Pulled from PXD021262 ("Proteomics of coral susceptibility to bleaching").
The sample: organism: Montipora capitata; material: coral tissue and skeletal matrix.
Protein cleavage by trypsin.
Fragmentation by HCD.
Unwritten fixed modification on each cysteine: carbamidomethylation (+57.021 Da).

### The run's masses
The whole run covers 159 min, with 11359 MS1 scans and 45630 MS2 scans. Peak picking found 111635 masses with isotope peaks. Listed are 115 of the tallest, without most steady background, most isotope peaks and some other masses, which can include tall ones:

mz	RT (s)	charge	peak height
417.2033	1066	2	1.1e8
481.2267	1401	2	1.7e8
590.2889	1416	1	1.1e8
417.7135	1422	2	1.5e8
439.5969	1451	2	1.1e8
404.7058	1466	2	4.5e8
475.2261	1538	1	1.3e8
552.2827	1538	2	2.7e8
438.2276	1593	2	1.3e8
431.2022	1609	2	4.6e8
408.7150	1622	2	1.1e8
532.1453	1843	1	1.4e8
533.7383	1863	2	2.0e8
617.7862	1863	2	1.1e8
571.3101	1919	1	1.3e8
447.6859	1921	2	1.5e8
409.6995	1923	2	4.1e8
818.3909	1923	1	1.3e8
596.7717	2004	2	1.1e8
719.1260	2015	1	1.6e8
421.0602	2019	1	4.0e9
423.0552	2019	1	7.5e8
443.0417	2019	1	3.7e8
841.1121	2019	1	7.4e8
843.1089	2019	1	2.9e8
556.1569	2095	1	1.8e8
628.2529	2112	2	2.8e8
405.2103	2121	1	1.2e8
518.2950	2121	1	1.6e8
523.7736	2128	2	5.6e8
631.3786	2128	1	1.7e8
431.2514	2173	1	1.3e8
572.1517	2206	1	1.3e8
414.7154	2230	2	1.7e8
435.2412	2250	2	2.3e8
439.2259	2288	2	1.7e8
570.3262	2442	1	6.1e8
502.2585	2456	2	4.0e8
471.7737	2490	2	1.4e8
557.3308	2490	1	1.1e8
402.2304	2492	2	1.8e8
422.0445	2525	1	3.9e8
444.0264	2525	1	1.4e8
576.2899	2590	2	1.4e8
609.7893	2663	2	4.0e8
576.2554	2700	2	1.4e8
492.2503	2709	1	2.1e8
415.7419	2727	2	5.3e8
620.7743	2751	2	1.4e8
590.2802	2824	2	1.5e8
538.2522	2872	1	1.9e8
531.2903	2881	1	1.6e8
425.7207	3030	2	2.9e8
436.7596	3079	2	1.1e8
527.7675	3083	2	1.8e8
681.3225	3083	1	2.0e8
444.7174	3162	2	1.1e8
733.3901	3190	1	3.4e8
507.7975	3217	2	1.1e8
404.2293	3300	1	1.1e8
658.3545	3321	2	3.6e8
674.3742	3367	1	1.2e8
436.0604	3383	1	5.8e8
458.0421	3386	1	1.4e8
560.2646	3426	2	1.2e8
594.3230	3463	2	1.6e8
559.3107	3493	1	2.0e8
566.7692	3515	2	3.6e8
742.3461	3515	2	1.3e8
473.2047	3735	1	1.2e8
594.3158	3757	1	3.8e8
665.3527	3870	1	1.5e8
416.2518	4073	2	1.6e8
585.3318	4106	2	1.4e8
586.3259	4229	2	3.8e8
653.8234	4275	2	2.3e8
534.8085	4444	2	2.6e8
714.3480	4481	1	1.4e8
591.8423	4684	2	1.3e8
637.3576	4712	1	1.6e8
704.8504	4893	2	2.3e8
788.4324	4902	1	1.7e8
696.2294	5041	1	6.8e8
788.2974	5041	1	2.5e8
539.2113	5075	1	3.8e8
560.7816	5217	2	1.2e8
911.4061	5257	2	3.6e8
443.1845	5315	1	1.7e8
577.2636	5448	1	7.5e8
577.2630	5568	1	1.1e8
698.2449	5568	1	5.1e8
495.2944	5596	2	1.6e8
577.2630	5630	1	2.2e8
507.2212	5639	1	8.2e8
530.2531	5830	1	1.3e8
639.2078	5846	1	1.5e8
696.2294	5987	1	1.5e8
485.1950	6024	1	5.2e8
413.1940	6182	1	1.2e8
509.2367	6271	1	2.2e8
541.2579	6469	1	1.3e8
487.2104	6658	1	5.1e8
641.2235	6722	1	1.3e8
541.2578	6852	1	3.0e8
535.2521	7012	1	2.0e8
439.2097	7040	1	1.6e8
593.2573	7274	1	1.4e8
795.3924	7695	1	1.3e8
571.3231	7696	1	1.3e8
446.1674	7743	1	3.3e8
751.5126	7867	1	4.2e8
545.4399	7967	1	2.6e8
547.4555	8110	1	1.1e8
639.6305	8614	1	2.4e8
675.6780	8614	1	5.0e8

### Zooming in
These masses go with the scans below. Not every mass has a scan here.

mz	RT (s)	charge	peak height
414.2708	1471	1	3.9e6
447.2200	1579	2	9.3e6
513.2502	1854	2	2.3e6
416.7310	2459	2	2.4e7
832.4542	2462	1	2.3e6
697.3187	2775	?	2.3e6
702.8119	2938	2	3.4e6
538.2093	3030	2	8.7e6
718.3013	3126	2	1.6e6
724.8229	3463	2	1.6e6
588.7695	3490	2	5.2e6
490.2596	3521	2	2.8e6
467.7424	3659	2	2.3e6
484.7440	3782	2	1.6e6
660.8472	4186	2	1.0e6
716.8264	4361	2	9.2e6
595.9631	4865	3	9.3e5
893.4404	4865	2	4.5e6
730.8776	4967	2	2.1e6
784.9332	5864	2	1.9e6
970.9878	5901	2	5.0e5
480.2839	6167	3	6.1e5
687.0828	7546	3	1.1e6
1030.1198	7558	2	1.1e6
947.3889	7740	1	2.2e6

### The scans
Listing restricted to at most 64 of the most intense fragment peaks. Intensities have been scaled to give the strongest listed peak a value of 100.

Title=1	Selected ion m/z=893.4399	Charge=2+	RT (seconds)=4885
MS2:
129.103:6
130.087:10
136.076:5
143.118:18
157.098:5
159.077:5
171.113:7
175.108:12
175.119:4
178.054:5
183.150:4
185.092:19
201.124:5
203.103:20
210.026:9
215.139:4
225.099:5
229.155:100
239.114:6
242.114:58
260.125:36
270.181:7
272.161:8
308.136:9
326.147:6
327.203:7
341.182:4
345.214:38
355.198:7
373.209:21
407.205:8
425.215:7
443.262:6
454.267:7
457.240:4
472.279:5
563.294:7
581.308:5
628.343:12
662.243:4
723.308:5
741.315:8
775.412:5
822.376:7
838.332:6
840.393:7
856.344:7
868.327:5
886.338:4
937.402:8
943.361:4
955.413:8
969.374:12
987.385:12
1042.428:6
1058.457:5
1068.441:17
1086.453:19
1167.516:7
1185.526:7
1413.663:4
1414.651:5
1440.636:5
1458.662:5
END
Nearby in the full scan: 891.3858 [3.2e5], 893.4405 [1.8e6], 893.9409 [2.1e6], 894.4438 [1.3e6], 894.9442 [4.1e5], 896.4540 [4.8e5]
Peak labels: {"y2": 229.155, "y14": 1413.663, "b2": 203.103, "b3": 260.125, "b4": 373.209, "b5": 472.279, "b15": 1458.662, "b2-H2O": 185.092, "b3-H2O": 242.114, "b4-H2O": 355.198, "b5-H2O": 454.267, "b15-H2O": 1440.636, "a2": 175.108, "a4": 345.214, "internal-GV-CO": 129.103, "internal-GI-CO": 143.118, "internal-GV": 157.098, "internal-TG": 159.077, "internal-GI": 171.113, "internal-TV": 201.124, "internal-SH": 225.099, "internal-HT": 239.114, "internal-GIV": 270.181, "internal-TGI": 272.161, "internal-SHT-H2O": 308.136, "internal-SHT": 326.147, "internal-VSHT": 425.215}
Peptide call: TTGIVMDSGDGVSHTVPI, high

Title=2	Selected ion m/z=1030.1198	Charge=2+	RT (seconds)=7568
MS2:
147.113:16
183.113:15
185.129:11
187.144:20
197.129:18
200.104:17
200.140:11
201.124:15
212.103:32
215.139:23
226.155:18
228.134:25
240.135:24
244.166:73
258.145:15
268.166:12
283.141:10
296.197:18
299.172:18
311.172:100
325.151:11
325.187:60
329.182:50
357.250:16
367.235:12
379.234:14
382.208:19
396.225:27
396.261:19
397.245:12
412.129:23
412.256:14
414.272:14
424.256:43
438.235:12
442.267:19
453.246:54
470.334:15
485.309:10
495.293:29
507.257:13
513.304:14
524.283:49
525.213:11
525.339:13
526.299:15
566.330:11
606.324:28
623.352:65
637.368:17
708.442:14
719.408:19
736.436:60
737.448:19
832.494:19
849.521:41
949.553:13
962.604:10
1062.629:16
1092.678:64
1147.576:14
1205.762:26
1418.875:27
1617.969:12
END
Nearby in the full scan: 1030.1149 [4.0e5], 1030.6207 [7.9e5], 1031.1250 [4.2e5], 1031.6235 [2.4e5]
Peak labels: {"y1": 147.113, "y2": 244.166, "y3": 357.250, "y4": 470.334, "y10": 1092.678, "y11": 1205.762, "y14": 1418.875, "y16": 1617.969, "b3": 228.134, "b4": 329.182, "b5": 442.267, "b6": 513.304, "y2-H2O": 226.155, "b4-H2O": 311.172, "b5-H2O": 424.256, "b6-H2O": 495.293, "b7-H2O": 623.352, "b11-H2O": 949.553, "a3": 200.140, "a5": 414.272, "a6": 485.309, "internal-GVT-H2O": 240.135, "internal-GVT": 258.145, "internal-QAV": 299.172, "internal-LPN": 325.187, "internal-GVLP": 367.235, "internal-IQAV": 412.256, "internal-PNIQ": 453.246, "internal-PNIQA": 524.283}
Peptide call: AGVTIAQGGVLPNIQAVLLPK, very high

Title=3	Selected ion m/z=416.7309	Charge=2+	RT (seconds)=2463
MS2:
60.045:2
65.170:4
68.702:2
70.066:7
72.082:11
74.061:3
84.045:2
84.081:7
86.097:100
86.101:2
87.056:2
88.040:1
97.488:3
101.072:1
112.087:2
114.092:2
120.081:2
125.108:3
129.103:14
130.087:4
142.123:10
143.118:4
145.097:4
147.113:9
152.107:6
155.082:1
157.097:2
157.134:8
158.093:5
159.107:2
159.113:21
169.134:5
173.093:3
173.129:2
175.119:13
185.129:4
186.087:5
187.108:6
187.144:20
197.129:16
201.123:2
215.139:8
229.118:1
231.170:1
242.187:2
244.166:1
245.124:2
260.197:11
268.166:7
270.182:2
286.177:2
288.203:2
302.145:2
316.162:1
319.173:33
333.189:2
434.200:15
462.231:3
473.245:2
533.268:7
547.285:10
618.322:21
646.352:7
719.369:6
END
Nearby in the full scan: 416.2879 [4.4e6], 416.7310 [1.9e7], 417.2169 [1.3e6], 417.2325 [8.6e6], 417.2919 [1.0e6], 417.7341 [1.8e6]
Peak labels: {"y1": 175.119, "y3": 319.173, "y4": 434.200, "y5": 547.285, "y6": 618.322, "y7": 719.369, "b2": 215.139, "b3": 286.177, "y1-NH3": 158.093, "y2-NH3": 245.124, "y3-NH3": 302.145, "b2-H2O": 197.129, "b3-H2O": 268.166, "a2": 187.144, "internal-TA-CO": 145.097, "internal-TA-H2O": 155.082, "internal-AI-CO": 157.134, "internal-TA": 173.093, "internal-AI": 185.129, "internal-ID-CO": 201.123, "internal-ID": 229.118, "Imm-S": 60.045, "Imm-T": 74.061, "Imm-L/I": 86.097, "Imm-D": 88.040, "Imm-R-NH3": 112.087}
Peptide call: LTAIDGSR, very high

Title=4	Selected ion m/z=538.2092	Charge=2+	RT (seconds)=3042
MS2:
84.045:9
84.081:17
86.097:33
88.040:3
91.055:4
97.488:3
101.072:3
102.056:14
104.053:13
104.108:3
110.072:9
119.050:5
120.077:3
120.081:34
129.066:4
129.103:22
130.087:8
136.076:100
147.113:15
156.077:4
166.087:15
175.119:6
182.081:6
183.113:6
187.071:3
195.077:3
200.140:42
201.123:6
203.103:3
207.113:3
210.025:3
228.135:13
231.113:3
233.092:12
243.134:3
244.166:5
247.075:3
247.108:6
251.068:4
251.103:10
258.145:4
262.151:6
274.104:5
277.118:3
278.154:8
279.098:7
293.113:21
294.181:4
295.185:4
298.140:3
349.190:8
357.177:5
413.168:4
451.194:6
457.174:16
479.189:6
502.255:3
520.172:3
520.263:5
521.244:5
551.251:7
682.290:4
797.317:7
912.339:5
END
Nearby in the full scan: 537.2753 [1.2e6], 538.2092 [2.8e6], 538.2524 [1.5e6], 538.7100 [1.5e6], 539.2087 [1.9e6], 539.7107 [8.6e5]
Peak labels: {"y1": 147.113, "y2": 278.154, "y3": 349.190, "y6": 682.290, "y7": 797.317, "y8": 912.339, "b2": 279.098, "y1-H2O": 129.103, "y1-NH3": 130.087, "a2": 251.103, "Imm-K-NH3": 84.081, "Imm-D": 88.040, "Imm-M": 104.053, "Imm-Y": 136.076}
Peptide call: YDDM[Oxidation]ADAMK, very high

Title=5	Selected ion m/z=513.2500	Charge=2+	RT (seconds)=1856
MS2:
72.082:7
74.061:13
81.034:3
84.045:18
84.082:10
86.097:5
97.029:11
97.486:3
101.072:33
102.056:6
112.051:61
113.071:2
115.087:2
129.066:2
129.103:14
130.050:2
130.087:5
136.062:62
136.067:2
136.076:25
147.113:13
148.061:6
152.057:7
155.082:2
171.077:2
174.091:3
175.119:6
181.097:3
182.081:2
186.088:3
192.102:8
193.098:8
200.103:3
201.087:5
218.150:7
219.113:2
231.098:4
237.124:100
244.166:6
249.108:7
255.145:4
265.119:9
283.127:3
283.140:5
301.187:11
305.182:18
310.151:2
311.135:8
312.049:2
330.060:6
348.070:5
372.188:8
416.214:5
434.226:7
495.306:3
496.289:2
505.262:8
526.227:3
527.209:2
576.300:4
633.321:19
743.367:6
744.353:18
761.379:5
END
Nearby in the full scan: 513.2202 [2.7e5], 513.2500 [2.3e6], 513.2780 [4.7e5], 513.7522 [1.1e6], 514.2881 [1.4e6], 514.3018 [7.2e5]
Peak labels: {"y1": 147.113, "y2": 218.150, "y3": 305.182, "y4": 434.226, "y5": 505.262, "y6": 576.300, "y7": 633.321, "y8": 761.379, "b2": 265.119, "y1-H2O": 129.103, "y1-NH3": 130.087, "y4-H2O": 416.214, "y8-H2O": 743.367, "y8-NH3": 744.353, "y8-H2O^2+": 372.188, "a1": 74.061, "a2": 237.124, "internal-GA": 129.066, "internal-QG": 186.088, "internal-GAA": 200.103, "internal-AE": 201.087, "Imm-E-H2O": 84.045, "Imm-K-NH3": 84.082, "Imm-Q": 101.072, "Imm-E": 102.056, "Imm-Y": 136.076}
Peptide call: TYQGAAESAK, very high

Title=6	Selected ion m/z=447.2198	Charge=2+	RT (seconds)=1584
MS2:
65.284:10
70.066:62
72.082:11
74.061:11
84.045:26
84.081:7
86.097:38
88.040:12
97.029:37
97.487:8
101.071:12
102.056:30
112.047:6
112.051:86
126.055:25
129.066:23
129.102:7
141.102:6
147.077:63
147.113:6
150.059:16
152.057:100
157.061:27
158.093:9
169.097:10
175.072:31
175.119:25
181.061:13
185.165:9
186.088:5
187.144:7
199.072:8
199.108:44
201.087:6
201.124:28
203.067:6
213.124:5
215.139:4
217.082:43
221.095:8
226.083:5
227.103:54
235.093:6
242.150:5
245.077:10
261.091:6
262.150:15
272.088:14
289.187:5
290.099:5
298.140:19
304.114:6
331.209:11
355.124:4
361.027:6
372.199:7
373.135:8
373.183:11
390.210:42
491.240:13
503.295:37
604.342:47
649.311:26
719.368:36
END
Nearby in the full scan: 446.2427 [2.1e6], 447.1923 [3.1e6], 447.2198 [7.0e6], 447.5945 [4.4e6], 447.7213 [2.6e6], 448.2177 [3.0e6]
Peak labels: {"y1": 175.119, "y2": 262.150, "y3": 390.210, "y4": 503.295, "y5": 604.342, "y6": 719.368, "b2": 175.072, "b3": 290.099, "y1-NH3": 158.093, "y3-H2O": 372.199, "y3-NH3": 373.183, "b2-H2O": 157.061, "b3-H2O": 272.088, "b4-H2O": 373.135, "a2": 147.077, "internal-SDT": 304.114, "Imm-T": 74.061, "Imm-Q-NH3": 84.045, "Imm-L/I": 86.097, "Imm-D": 88.040, "Imm-Q": 101.071}
Peptide call: SSDTIQSR, very high

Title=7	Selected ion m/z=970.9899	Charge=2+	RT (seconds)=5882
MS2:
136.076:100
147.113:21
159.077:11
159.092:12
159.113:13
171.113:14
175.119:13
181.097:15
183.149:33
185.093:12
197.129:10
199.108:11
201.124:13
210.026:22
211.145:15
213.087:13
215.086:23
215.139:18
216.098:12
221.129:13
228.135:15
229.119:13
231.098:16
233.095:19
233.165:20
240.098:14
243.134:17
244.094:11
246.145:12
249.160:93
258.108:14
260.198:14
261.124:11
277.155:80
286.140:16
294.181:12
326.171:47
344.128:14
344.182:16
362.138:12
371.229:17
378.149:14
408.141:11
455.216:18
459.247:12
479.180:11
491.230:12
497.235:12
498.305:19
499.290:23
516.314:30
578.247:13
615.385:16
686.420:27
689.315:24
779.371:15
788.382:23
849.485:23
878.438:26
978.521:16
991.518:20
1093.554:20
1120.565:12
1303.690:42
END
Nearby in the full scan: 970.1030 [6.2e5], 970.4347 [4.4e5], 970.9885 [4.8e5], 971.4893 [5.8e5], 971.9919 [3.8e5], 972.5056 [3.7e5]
Peak labels: {"y1": 147.113, "y2": 260.198, "y4": 516.314, "y5": 615.385, "y6": 686.420, "y7": 849.485, "y8": 978.521, "y9": 1093.554, "y11": 1303.690, "b2": 277.155, "y3-NH3": 371.229, "y4-H2O": 498.305, "y4-NH3": 499.290, "b4-H2O": 491.230, "a2": 249.160, "internal-AV": 171.113, "internal-PI-CO": 183.149, "internal-ID-CO": 201.124, "internal-PI": 211.145, "internal-TE-H2O": 213.087, "internal-MT-H2O": 215.086, "internal-VQ": 228.135, "internal-ID": 229.119, "internal-TE": 231.098, "internal-MT": 233.095, "internal-PID": 326.171, "internal-MTE-H2O": 344.128, "internal-MTE": 362.138, "internal-DEY": 408.141, "internal-EPID": 455.216, "internal-DEYA": 479.180, "internal-PIDEYA": 689.315, "Imm-Y": 136.076}
Peptide call: LYMTEPIDEYAVQQLK, very high

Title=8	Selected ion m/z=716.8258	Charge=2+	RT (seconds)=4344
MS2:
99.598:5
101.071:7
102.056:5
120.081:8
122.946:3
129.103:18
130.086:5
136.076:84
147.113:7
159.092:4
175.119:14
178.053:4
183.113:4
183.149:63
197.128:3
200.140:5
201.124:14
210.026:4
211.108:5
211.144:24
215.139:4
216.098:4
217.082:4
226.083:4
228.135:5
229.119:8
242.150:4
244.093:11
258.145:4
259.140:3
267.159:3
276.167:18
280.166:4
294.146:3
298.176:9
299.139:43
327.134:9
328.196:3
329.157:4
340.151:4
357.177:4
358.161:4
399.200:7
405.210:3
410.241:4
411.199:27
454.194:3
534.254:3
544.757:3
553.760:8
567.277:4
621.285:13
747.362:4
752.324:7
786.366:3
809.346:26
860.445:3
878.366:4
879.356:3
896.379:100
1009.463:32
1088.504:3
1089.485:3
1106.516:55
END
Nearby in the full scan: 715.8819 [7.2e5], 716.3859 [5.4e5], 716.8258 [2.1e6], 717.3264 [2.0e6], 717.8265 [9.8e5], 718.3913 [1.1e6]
Peak labels: {"y1": 175.119, "y2": 276.167, "y3": 405.210, "y4": 534.254, "y5": 621.285, "y6": 752.324, "y7": 809.346, "y8": 896.379, "y9": 1009.463, "y10": 1106.516, "y10^2+": 553.760, "b2": 327.134, "y2-NH3": 259.140, "y8-H2O": 878.366, "y8-NH3": 879.356, "y10-H2O": 1088.504, "y10-NH3": 1089.485, "y10-H2O^2+": 544.757, "a2": 299.139, "internal-LS-H2O": 183.113, "internal-PL-CO": 183.149, "internal-LS": 201.124, "internal-PL": 211.144, "internal-SE": 217.082, "internal-LSG": 258.145, "internal-PLS-H2O": 280.166, "internal-PLS": 298.176, "Imm-E": 102.056, "Imm-Y": 136.076}
Peptide call: YYPLSGMSEETR, very high

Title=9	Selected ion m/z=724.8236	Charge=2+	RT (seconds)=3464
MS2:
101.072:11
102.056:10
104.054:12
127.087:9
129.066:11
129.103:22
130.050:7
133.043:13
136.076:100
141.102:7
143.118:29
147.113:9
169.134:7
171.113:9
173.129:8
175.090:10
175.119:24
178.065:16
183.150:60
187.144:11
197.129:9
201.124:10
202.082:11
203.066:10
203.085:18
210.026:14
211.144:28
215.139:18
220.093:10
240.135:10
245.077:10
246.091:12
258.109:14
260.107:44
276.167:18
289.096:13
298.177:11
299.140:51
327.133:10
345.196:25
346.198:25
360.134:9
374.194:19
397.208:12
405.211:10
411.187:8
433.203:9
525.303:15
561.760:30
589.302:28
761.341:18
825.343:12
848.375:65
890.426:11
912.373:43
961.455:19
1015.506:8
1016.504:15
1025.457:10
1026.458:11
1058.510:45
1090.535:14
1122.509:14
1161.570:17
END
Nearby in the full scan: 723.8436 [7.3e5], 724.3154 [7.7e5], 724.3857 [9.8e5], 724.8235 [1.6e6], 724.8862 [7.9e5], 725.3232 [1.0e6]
Compared with scan 8, this peptide measures about 16.00 Da heavier. Shared peaks include that scan's b2, y1, y2 and y3. Moved by the same mass, divided by the ion's charge: scan 8's y7 to 825.343, y8 to 912.373, y9 to 1025.457, y10 to 1122.509, y10^2+ to 561.760.
Peak labels: {"y1": 175.119, "y2": 276.167, "y3": 405.211, "y7": 825.343, "y8": 912.373, "y9": 1025.457, "y10": 1122.509, "y10^2+": 561.760, "b2": 327.133, "y7-CH4SO": 761.341, "y8-CH4SO": 848.375, "y9-CH4SO": 961.455, "y10-CH4SO": 1058.510, "a2": 299.140, "internal-PLS": 298.177, "Imm-E": 102.056, "Imm-M": 104.054, "Imm-Y": 136.076, "y9 isotope": 1026.458}
Peptide call: YYPLSGM[Oxidation]SEETR, very high

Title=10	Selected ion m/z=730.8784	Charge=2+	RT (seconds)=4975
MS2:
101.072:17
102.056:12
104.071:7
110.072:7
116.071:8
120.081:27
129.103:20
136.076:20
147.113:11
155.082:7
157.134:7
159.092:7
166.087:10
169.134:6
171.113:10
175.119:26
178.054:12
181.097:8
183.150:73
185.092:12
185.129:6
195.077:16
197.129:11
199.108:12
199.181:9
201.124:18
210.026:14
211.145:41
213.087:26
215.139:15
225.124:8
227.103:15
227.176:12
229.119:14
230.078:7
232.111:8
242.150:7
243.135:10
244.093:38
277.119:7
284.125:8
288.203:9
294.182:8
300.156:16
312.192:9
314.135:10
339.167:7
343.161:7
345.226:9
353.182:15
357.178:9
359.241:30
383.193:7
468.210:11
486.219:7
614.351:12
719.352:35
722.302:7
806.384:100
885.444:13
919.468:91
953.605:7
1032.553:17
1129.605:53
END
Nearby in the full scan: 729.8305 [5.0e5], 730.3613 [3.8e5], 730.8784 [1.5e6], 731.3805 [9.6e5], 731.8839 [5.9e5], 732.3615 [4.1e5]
Peak labels: {"y1": 175.119, "y2": 288.203, "y3": 359.241, "y7": 719.352, "y8": 806.384, "y9": 919.468, "y10": 1032.553, "y11": 1129.605, "b2-H2O": 213.087, "b3-H2O": 314.135, "a1": 102.056, "internal-TPI-H2O": 294.182, "internal-TTP": 300.156, "internal-TPI": 312.192}
Peptide call: ETTPIISGGMN[Deamidated]ALR, high

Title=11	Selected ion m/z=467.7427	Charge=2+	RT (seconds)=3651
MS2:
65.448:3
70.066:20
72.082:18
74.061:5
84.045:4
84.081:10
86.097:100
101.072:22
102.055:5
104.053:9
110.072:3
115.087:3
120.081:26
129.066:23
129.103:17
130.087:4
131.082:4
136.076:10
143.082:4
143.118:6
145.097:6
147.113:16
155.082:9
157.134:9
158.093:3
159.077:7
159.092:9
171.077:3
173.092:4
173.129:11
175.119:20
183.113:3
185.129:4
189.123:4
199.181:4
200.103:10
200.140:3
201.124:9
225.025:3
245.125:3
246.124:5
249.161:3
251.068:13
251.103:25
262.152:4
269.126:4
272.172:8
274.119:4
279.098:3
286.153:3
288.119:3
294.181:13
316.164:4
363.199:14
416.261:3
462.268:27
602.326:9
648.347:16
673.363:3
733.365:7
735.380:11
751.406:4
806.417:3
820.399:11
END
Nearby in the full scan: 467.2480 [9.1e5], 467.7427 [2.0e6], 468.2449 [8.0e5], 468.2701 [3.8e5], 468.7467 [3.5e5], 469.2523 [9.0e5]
Peak labels: {"y1": 175.119, "y2": 262.152, "y3": 363.199, "y4": 462.268, "y5": 648.347, "y6": 735.380, "y7": 806.417, "b2": 129.066, "b3": 200.103, "y1-NH3": 158.093, "y2-NH3": 245.125, "y5-NH3^2+": 316.164, "b4-H2O": 269.126, "a2": 101.072, "Imm-V": 72.082, "Imm-T": 74.061, "Imm-W": 159.092}
Peptide call: GAASWVTSR, very high

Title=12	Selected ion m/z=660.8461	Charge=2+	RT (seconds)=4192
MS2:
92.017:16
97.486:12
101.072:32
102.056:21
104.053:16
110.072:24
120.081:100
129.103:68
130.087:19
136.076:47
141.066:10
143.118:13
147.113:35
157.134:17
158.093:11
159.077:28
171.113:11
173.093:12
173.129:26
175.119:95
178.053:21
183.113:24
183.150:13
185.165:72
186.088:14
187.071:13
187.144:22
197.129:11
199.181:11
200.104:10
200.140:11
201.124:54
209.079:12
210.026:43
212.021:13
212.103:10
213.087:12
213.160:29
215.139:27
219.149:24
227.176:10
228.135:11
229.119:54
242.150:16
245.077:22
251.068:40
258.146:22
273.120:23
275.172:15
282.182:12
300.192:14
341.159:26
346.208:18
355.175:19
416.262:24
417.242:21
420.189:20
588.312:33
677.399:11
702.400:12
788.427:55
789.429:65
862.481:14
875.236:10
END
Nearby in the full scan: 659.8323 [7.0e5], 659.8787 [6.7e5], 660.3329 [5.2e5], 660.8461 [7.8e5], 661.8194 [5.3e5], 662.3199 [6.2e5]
Peak labels: {"y1": 147.113, "y2": 275.172, "y3": 346.208, "y4": 417.242, "y6": 677.399, "y8": 862.481, "b2": 229.119, "y1-H2O": 129.103, "y1-NH3": 130.087, "y2-NH3": 258.146, "a2": 201.124, "Imm-Q": 101.072, "Imm-E": 102.056, "Imm-F": 120.081}
Peptide call: IDETANFLAAQK, very high

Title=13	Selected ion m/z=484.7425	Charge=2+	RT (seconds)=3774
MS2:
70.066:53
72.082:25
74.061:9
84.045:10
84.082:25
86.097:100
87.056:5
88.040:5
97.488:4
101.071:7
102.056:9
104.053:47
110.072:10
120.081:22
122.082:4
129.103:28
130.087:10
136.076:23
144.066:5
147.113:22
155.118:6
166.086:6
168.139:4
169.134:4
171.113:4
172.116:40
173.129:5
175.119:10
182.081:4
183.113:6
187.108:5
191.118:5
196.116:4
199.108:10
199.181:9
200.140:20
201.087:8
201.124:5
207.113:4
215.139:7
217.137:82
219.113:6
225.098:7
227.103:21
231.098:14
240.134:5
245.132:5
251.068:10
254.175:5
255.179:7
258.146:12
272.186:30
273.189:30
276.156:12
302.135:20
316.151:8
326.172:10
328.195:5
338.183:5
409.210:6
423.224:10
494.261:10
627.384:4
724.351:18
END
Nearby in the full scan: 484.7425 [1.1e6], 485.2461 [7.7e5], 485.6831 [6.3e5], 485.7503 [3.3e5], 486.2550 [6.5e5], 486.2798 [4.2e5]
Peak labels: {"y1": 147.113, "y2": 276.156, "y3": 423.224, "y4": 494.261, "y6": 724.351, "b2": 245.132, "y1-H2O": 129.103, "y1-NH3": 130.087, "y2-H2O": 258.146, "a2": 217.137, "internal-TEA": 302.135, "Imm-T": 74.061, "Imm-E-H2O": 84.045, "Imm-K-NH3": 84.082, "Imm-L/I": 86.097, "Imm-E": 102.056, "Imm-M": 104.053, "Imm-F": 120.081}
Peptide call: MITEAFEK, very high

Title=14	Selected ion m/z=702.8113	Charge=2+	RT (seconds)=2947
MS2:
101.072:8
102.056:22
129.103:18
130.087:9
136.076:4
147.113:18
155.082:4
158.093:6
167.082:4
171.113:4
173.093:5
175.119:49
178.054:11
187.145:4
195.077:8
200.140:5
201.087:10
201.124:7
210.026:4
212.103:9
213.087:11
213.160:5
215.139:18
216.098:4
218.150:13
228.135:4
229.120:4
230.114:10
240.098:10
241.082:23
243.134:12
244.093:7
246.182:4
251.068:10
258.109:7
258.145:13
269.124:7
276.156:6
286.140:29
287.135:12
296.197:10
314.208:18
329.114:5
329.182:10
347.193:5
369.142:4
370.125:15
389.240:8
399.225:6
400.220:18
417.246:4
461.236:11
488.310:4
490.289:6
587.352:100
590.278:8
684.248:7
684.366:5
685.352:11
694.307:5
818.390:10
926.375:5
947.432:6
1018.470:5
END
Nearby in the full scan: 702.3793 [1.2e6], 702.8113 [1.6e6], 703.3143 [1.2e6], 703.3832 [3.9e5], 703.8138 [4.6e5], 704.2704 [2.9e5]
Peak labels: {"y1": 147.113, "y2": 218.150, "y3": 347.193, "y4": 461.236, "y5": 590.278, "y7": 818.390, "y8": 947.432, "y9": 1018.470, "b2": 258.109, "y1-H2O": 129.103, "y1-NH3": 130.087, "y2-H2O": 200.140, "y2-NH3": 201.124, "y3-H2O": 329.182, "y6-H2O": 685.352, "b2-H2O": 240.098, "b2-NH3": 241.082, "b3-H2O": 369.142, "b3-NH3": 370.125, "b6-H2O": 684.248, "b8-H2O": 926.375, "a1": 101.072, "a2": 230.114, "Imm-E": 102.056}
Peptide call: QEEAEDLENEAK, very high

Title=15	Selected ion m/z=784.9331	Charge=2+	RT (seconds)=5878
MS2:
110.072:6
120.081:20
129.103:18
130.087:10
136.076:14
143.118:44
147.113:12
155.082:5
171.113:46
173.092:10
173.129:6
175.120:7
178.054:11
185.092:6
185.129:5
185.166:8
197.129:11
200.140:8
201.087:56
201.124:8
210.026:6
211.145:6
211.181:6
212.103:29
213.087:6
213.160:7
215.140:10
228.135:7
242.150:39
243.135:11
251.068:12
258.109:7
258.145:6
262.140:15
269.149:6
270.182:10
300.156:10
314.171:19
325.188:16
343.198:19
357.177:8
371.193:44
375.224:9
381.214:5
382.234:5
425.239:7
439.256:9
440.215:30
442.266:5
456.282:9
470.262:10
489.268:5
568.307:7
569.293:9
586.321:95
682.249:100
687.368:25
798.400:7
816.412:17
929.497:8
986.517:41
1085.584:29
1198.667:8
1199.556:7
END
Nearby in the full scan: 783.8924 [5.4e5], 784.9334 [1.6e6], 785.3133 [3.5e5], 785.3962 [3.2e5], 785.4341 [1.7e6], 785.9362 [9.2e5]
Peak labels: {"y1": 147.113, "y2": 262.140, "y3": 375.224, "y4": 489.268, "y5": 586.321, "y6": 687.368, "y7": 816.412, "y9": 986.517, "y10": 1085.584, "y11": 1198.667, "b2": 171.113, "b3": 242.150, "b4": 371.193, "y1-H2O": 129.103, "y1-NH3": 130.087, "y5-H2O": 568.307, "y5-NH3": 569.293, "y7-H2O": 798.400, "a2": 143.118, "a4": 343.198, "internal-AE-CO": 173.092, "internal-IA": 185.129, "internal-IV-CO": 185.166, "internal-NI-CO": 200.140, "internal-AE": 201.087, "internal-PN": 212.103, "internal-IV": 213.160, "internal-EI-CO": 215.140, "internal-NI": 228.135, "internal-EI": 243.135, "internal-VAV": 270.182, "internal-AVE": 300.156, "internal-IAE": 314.171, "internal-PNI": 325.188, "internal-PNID": 440.215}
Peptide call: GIAEIVAVETPNIDK, very high

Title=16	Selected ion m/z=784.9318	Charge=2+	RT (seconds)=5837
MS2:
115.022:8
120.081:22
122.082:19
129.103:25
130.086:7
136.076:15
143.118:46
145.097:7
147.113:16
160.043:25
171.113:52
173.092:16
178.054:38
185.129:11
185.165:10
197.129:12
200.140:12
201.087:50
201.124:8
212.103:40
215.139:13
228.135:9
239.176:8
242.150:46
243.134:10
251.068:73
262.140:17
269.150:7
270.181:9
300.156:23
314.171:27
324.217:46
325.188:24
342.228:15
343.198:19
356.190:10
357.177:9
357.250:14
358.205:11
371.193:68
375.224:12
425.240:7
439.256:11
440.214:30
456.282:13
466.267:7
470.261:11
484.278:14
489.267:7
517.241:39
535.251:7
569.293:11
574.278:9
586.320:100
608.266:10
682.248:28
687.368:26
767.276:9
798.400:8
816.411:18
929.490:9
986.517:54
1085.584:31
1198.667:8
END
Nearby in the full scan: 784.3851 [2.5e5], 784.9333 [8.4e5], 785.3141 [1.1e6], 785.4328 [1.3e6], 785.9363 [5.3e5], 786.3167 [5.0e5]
Same precursor as scan 15. Recurring here: scan 15's y3, y4, y5, y6, y7, y9, y10 and y11.
Peak labels: {"y1": 147.113, "y2": 262.140, "y3": 375.224, "y4": 489.267, "y5": 586.320, "y6": 687.368, "y7": 816.411, "y9": 986.517, "y10": 1085.584, "y11": 1198.667, "b2": 171.113, "b3": 242.150, "b4": 371.193, "b5": 484.278, "y1-H2O": 129.103, "y1-NH3": 130.086, "y5-NH3": 569.293, "y7-H2O": 798.400, "b5-H2O": 466.267, "a2": 143.118, "a4": 343.198, "a5": 456.282, "internal-VAV": 270.181, "internal-AVE": 300.156, "internal-IAE": 314.171, "internal-PNI": 325.188, "internal-PNID": 440.214}
Peptide call: GIAEIVAVETPNIDK, very high

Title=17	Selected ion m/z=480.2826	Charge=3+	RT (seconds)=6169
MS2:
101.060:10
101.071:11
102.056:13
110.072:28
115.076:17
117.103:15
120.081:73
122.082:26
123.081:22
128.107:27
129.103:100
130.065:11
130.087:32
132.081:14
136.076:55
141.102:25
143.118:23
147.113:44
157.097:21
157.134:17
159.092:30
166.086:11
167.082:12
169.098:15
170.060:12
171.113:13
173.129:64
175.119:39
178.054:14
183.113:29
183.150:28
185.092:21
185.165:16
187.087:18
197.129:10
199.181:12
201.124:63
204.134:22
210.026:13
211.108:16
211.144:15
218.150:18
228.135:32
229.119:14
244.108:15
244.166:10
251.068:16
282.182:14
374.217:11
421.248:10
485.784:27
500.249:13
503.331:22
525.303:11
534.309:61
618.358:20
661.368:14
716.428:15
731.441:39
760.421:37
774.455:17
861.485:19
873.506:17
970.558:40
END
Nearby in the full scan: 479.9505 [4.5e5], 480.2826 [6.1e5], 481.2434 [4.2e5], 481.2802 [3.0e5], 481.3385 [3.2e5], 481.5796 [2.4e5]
Peak labels: {"y1": 147.113, "y2": 218.150, "y7": 760.421, "y8": 873.506, "y9": 970.558, "y9^2+": 485.784, "y10^2+": 534.309, "b2": 201.124, "y1-H2O": 129.103, "y1-NH3": 130.087, "y10-H2O^2+": 525.303, "y13-NH3^2+": 661.368, "b2-H2O": 183.113, "b3-H2O": 282.182, "a2": 173.129, "Imm-E": 102.056}
Peptide call: VTVAPPIGIDKEAK isolated at M+1, very high

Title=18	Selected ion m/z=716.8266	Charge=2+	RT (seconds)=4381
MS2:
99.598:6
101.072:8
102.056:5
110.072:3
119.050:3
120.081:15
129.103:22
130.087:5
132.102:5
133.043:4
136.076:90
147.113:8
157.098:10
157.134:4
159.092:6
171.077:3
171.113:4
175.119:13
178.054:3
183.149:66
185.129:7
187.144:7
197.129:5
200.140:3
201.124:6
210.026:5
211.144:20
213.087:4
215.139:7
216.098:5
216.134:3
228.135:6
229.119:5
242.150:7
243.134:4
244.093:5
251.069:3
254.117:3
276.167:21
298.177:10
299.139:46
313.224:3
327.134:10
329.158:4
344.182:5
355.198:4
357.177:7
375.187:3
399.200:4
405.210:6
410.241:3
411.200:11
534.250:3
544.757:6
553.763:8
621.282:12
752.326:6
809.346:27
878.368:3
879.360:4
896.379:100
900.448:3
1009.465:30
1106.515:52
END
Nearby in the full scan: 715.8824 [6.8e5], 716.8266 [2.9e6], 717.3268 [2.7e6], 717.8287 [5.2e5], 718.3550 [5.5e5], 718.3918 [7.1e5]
The same precursor as scan 8. The peaks in common include scan 8's y4, y5, y6, y7, y8, y9, y10 and y10^2+.
Peak labels: {"y1": 175.119, "y2": 276.167, "y3": 405.210, "y4": 534.250, "y5": 621.282, "y6": 752.326, "y7": 809.346, "y8": 896.379, "y9": 1009.465, "y10": 1106.515, "y10^2+": 553.763, "b2": 327.134, "y8-H2O": 878.368, "y8-NH3": 879.360, "y10-H2O^2+": 544.757, "a2": 299.139, "internal-PL-CO": 183.149, "internal-LS": 201.124, "internal-PL": 211.144, "internal-PLS": 298.177, "internal-PLSG": 355.198, "Imm-E": 102.056, "Imm-Y": 136.076}
Peptide call: YYPLSGMSEETR, very high

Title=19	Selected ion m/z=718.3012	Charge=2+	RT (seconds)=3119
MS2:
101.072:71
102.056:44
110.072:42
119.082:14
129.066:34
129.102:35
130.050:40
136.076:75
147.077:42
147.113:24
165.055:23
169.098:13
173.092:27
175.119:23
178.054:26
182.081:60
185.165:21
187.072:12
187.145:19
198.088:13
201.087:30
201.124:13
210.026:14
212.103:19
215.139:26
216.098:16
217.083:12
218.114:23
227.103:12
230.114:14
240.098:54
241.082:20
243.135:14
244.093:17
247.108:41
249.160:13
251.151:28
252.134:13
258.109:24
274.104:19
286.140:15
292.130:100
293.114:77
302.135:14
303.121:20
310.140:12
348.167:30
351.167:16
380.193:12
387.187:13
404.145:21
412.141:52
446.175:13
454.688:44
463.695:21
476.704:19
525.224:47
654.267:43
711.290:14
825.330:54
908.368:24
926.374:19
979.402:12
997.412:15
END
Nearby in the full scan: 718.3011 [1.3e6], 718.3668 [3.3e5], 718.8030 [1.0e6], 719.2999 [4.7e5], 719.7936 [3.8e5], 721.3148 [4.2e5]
Peak labels: {"y1": 182.081, "y2": 310.140, "b3": 412.141, "b4": 525.224, "b5": 654.267, "b6": 711.290, "b7": 825.330, "b8": 926.374, "b8^2+": 463.695, "b9": 997.412, "y2-H2O": 292.130, "y2-NH3": 293.114, "b8-H2O": 908.368, "b8-H2O^2+": 454.688, "b9-H2O": 979.402, "internal-TAE": 302.135, "internal-HLE": 380.193, "Imm-Q": 101.072, "Imm-E": 102.056, "Imm-H": 110.072, "Imm-Y": 136.076}
Peptide call: NCHLEGNTAEQY, very high

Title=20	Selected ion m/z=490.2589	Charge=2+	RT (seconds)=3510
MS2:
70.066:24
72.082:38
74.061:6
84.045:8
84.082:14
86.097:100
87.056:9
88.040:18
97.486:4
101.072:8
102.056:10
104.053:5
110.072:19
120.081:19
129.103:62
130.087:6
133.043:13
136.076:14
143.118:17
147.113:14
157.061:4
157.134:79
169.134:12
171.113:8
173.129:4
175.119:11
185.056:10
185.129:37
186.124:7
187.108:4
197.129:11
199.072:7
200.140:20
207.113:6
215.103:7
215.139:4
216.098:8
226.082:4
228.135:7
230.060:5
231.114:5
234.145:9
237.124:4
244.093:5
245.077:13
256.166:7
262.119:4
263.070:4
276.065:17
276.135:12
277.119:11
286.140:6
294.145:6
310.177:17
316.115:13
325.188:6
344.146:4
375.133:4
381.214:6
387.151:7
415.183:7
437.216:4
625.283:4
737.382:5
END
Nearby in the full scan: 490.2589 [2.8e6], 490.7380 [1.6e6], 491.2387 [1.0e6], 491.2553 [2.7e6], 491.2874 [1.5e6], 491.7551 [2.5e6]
Peak labels: {"y2": 310.177, "y3": 381.214, "y5": 625.283, "b2": 185.129, "b3": 256.166, "a2": 157.134, "internal-AVD": 286.140, "internal-DEA": 316.115, "internal-VDE": 344.146, "internal-AVDE": 415.183, "Imm-V": 72.082, "Imm-E-H2O": 84.045, "Imm-K-NH3": 84.082, "Imm-L/I": 86.097, "Imm-D": 88.040, "Imm-E": 102.056, "Imm-Y": 136.076}
Peptide call: ALAVDEAKY, low

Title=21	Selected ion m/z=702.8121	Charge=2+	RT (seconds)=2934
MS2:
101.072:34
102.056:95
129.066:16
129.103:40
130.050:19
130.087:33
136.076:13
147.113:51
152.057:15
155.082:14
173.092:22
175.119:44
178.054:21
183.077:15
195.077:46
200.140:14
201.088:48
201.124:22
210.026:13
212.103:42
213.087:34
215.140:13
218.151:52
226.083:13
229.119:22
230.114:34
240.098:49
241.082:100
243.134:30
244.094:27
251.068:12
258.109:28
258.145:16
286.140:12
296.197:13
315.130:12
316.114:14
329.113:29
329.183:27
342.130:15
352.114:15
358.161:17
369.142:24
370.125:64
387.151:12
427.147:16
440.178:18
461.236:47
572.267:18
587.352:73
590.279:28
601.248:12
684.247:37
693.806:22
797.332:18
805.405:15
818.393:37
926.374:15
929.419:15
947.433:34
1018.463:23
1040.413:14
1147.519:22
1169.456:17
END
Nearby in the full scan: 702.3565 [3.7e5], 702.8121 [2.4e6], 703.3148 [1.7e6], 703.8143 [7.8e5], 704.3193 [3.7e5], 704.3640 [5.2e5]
The same precursor as scan 14 and at about the same time. Recurring here: that scan's b2, y1, y2, y4, y5, y7, y8 and y9.
Peak labels: {"y1": 147.113, "y2": 218.151, "y4": 461.236, "y5": 590.279, "y7": 818.393, "y8": 947.433, "y9": 1018.463, "y10": 1147.519, "b2": 258.109, "b3": 387.151, "y1-H2O": 129.103, "y1-NH3": 130.087, "y2-H2O": 200.140, "y2-NH3": 201.124, "y3-H2O": 329.183, "y5-H2O": 572.267, "y8-H2O": 929.419, "b2-H2O": 240.098, "b2-NH3": 241.082, "b3-H2O": 369.142, "b3-NH3": 370.125, "b4-H2O": 440.178, "b6-H2O": 684.247, "b7-H2O": 797.332, "b8-H2O": 926.374, "b9-H2O": 1040.413, "b10-H2O": 1169.456, "a1": 101.072, "a2": 230.114, "parent-H2O^2+": 693.806, "internal-EA-CO": 173.092, "internal-EA-H2O": 183.077, "internal-EA": 201.088, "internal-LE-CO": 215.140, "internal-EN-H2O": 226.083, "internal-DL": 229.119, "internal-LE": 243.134, "internal-EN": 244.094, "internal-NEA": 315.130, "internal-AED": 316.114, "internal-EDL": 358.161, "Imm-E": 102.056}
Peptide call: QEEAEDLENEAK, very high

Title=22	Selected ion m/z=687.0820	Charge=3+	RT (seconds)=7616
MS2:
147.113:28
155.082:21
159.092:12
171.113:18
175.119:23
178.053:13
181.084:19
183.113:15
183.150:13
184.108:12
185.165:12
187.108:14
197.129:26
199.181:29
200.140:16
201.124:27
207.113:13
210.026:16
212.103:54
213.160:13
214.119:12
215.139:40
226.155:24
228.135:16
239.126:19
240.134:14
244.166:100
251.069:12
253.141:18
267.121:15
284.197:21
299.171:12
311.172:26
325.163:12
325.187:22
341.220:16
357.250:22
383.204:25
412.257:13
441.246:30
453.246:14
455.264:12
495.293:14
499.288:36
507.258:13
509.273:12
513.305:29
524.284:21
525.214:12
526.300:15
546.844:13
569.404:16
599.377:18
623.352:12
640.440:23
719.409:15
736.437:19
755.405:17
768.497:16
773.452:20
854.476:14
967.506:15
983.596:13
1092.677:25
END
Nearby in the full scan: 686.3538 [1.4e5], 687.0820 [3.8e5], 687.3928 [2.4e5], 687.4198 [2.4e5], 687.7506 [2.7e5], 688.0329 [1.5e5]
The same neutral mass as scan 2, at another charge. Recurring here: scan 2's b3, b6, y1, y2, y3 and y10.
Peak labels: {"y1": 147.113, "y2": 244.166, "y3": 357.250, "y5": 569.404, "y6": 640.440, "y7": 768.497, "y10": 1092.677, "y10^2+": 546.844, "b3": 228.135, "b6": 513.305, "b9": 755.405, "b10": 854.476, "y2-H2O": 226.155, "b4-H2O": 311.172, "b6-H2O": 495.293, "b7-H2O": 623.352, "a3": 200.140, "internal-GGV": 214.119, "internal-AVL": 284.197, "internal-QAV": 299.171, "internal-LPN": 325.187, "internal-IQAV": 412.257, "internal-PNIQ": 453.246, "internal-PNIQA": 524.284}
Peptide call: AGVTIAQGGVLPNIQAVLLPK, very high

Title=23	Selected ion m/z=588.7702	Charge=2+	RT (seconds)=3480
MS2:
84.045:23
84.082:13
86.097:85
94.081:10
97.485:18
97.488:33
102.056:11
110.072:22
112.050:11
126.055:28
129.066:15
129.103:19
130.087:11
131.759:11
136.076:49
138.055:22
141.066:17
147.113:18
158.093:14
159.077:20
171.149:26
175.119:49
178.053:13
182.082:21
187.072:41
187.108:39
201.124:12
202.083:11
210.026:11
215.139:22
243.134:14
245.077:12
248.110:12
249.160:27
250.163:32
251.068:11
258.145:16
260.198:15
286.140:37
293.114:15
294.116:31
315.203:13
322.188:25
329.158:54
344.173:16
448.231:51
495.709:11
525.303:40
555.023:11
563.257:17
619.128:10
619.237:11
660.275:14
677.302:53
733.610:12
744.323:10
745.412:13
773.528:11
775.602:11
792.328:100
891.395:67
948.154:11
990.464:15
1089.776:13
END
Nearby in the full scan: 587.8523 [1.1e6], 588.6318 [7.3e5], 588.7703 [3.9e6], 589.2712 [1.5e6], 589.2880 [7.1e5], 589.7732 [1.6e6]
Peak labels: {"y1": 175.119, "y3": 448.231, "y4": 563.257, "y5": 677.302, "y6": 792.328, "y7": 891.395, "y8": 990.464, "b2": 187.072, "b3": 286.140, "y1-NH3": 158.093, "y2-NH3": 344.173, "y5-NH3": 660.275, "a2": 159.077, "a3": 258.145}
Peptide call: ADVVDNDSWR, very high

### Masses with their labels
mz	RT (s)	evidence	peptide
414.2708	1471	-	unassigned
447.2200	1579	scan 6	SSDTIQSR
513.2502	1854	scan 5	TYQGAAESAK
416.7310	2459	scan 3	LTAIDGSR
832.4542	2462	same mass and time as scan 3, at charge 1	LTAIDGSR
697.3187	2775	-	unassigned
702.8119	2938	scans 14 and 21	QEEAEDLENEAK
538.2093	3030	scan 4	YDDM[Oxidation]ADAMK
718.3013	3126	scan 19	NCHLEGNTAEQY
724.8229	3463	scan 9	YYPLSGM[Oxidation]SEETR
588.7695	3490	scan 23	ADVVDNDSWR
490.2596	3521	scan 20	ALAVDEAKY (uncertain)
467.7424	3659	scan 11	GAASWVTSR
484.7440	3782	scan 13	MITEAFEK
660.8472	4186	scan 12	IDETANFLAAQK
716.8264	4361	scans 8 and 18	YYPLSGMSEETR
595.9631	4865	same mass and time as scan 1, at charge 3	TTGIVMDSGDGVSHTVPI
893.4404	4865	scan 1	TTGIVMDSGDGVSHTVPI
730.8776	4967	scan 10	ETTPIISGGMN[Deamidated]ALR
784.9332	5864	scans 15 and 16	GIAEIVAVETPNIDK
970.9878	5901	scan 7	LYMTEPIDEYAVQQLK
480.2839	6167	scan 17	VTVAPPIGIDKEAK isolated at M+1
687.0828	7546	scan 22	AGVTIAQGGVLPNIQAVLLPK
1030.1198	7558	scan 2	AGVTIAQGGVLPNIQAVLLPK
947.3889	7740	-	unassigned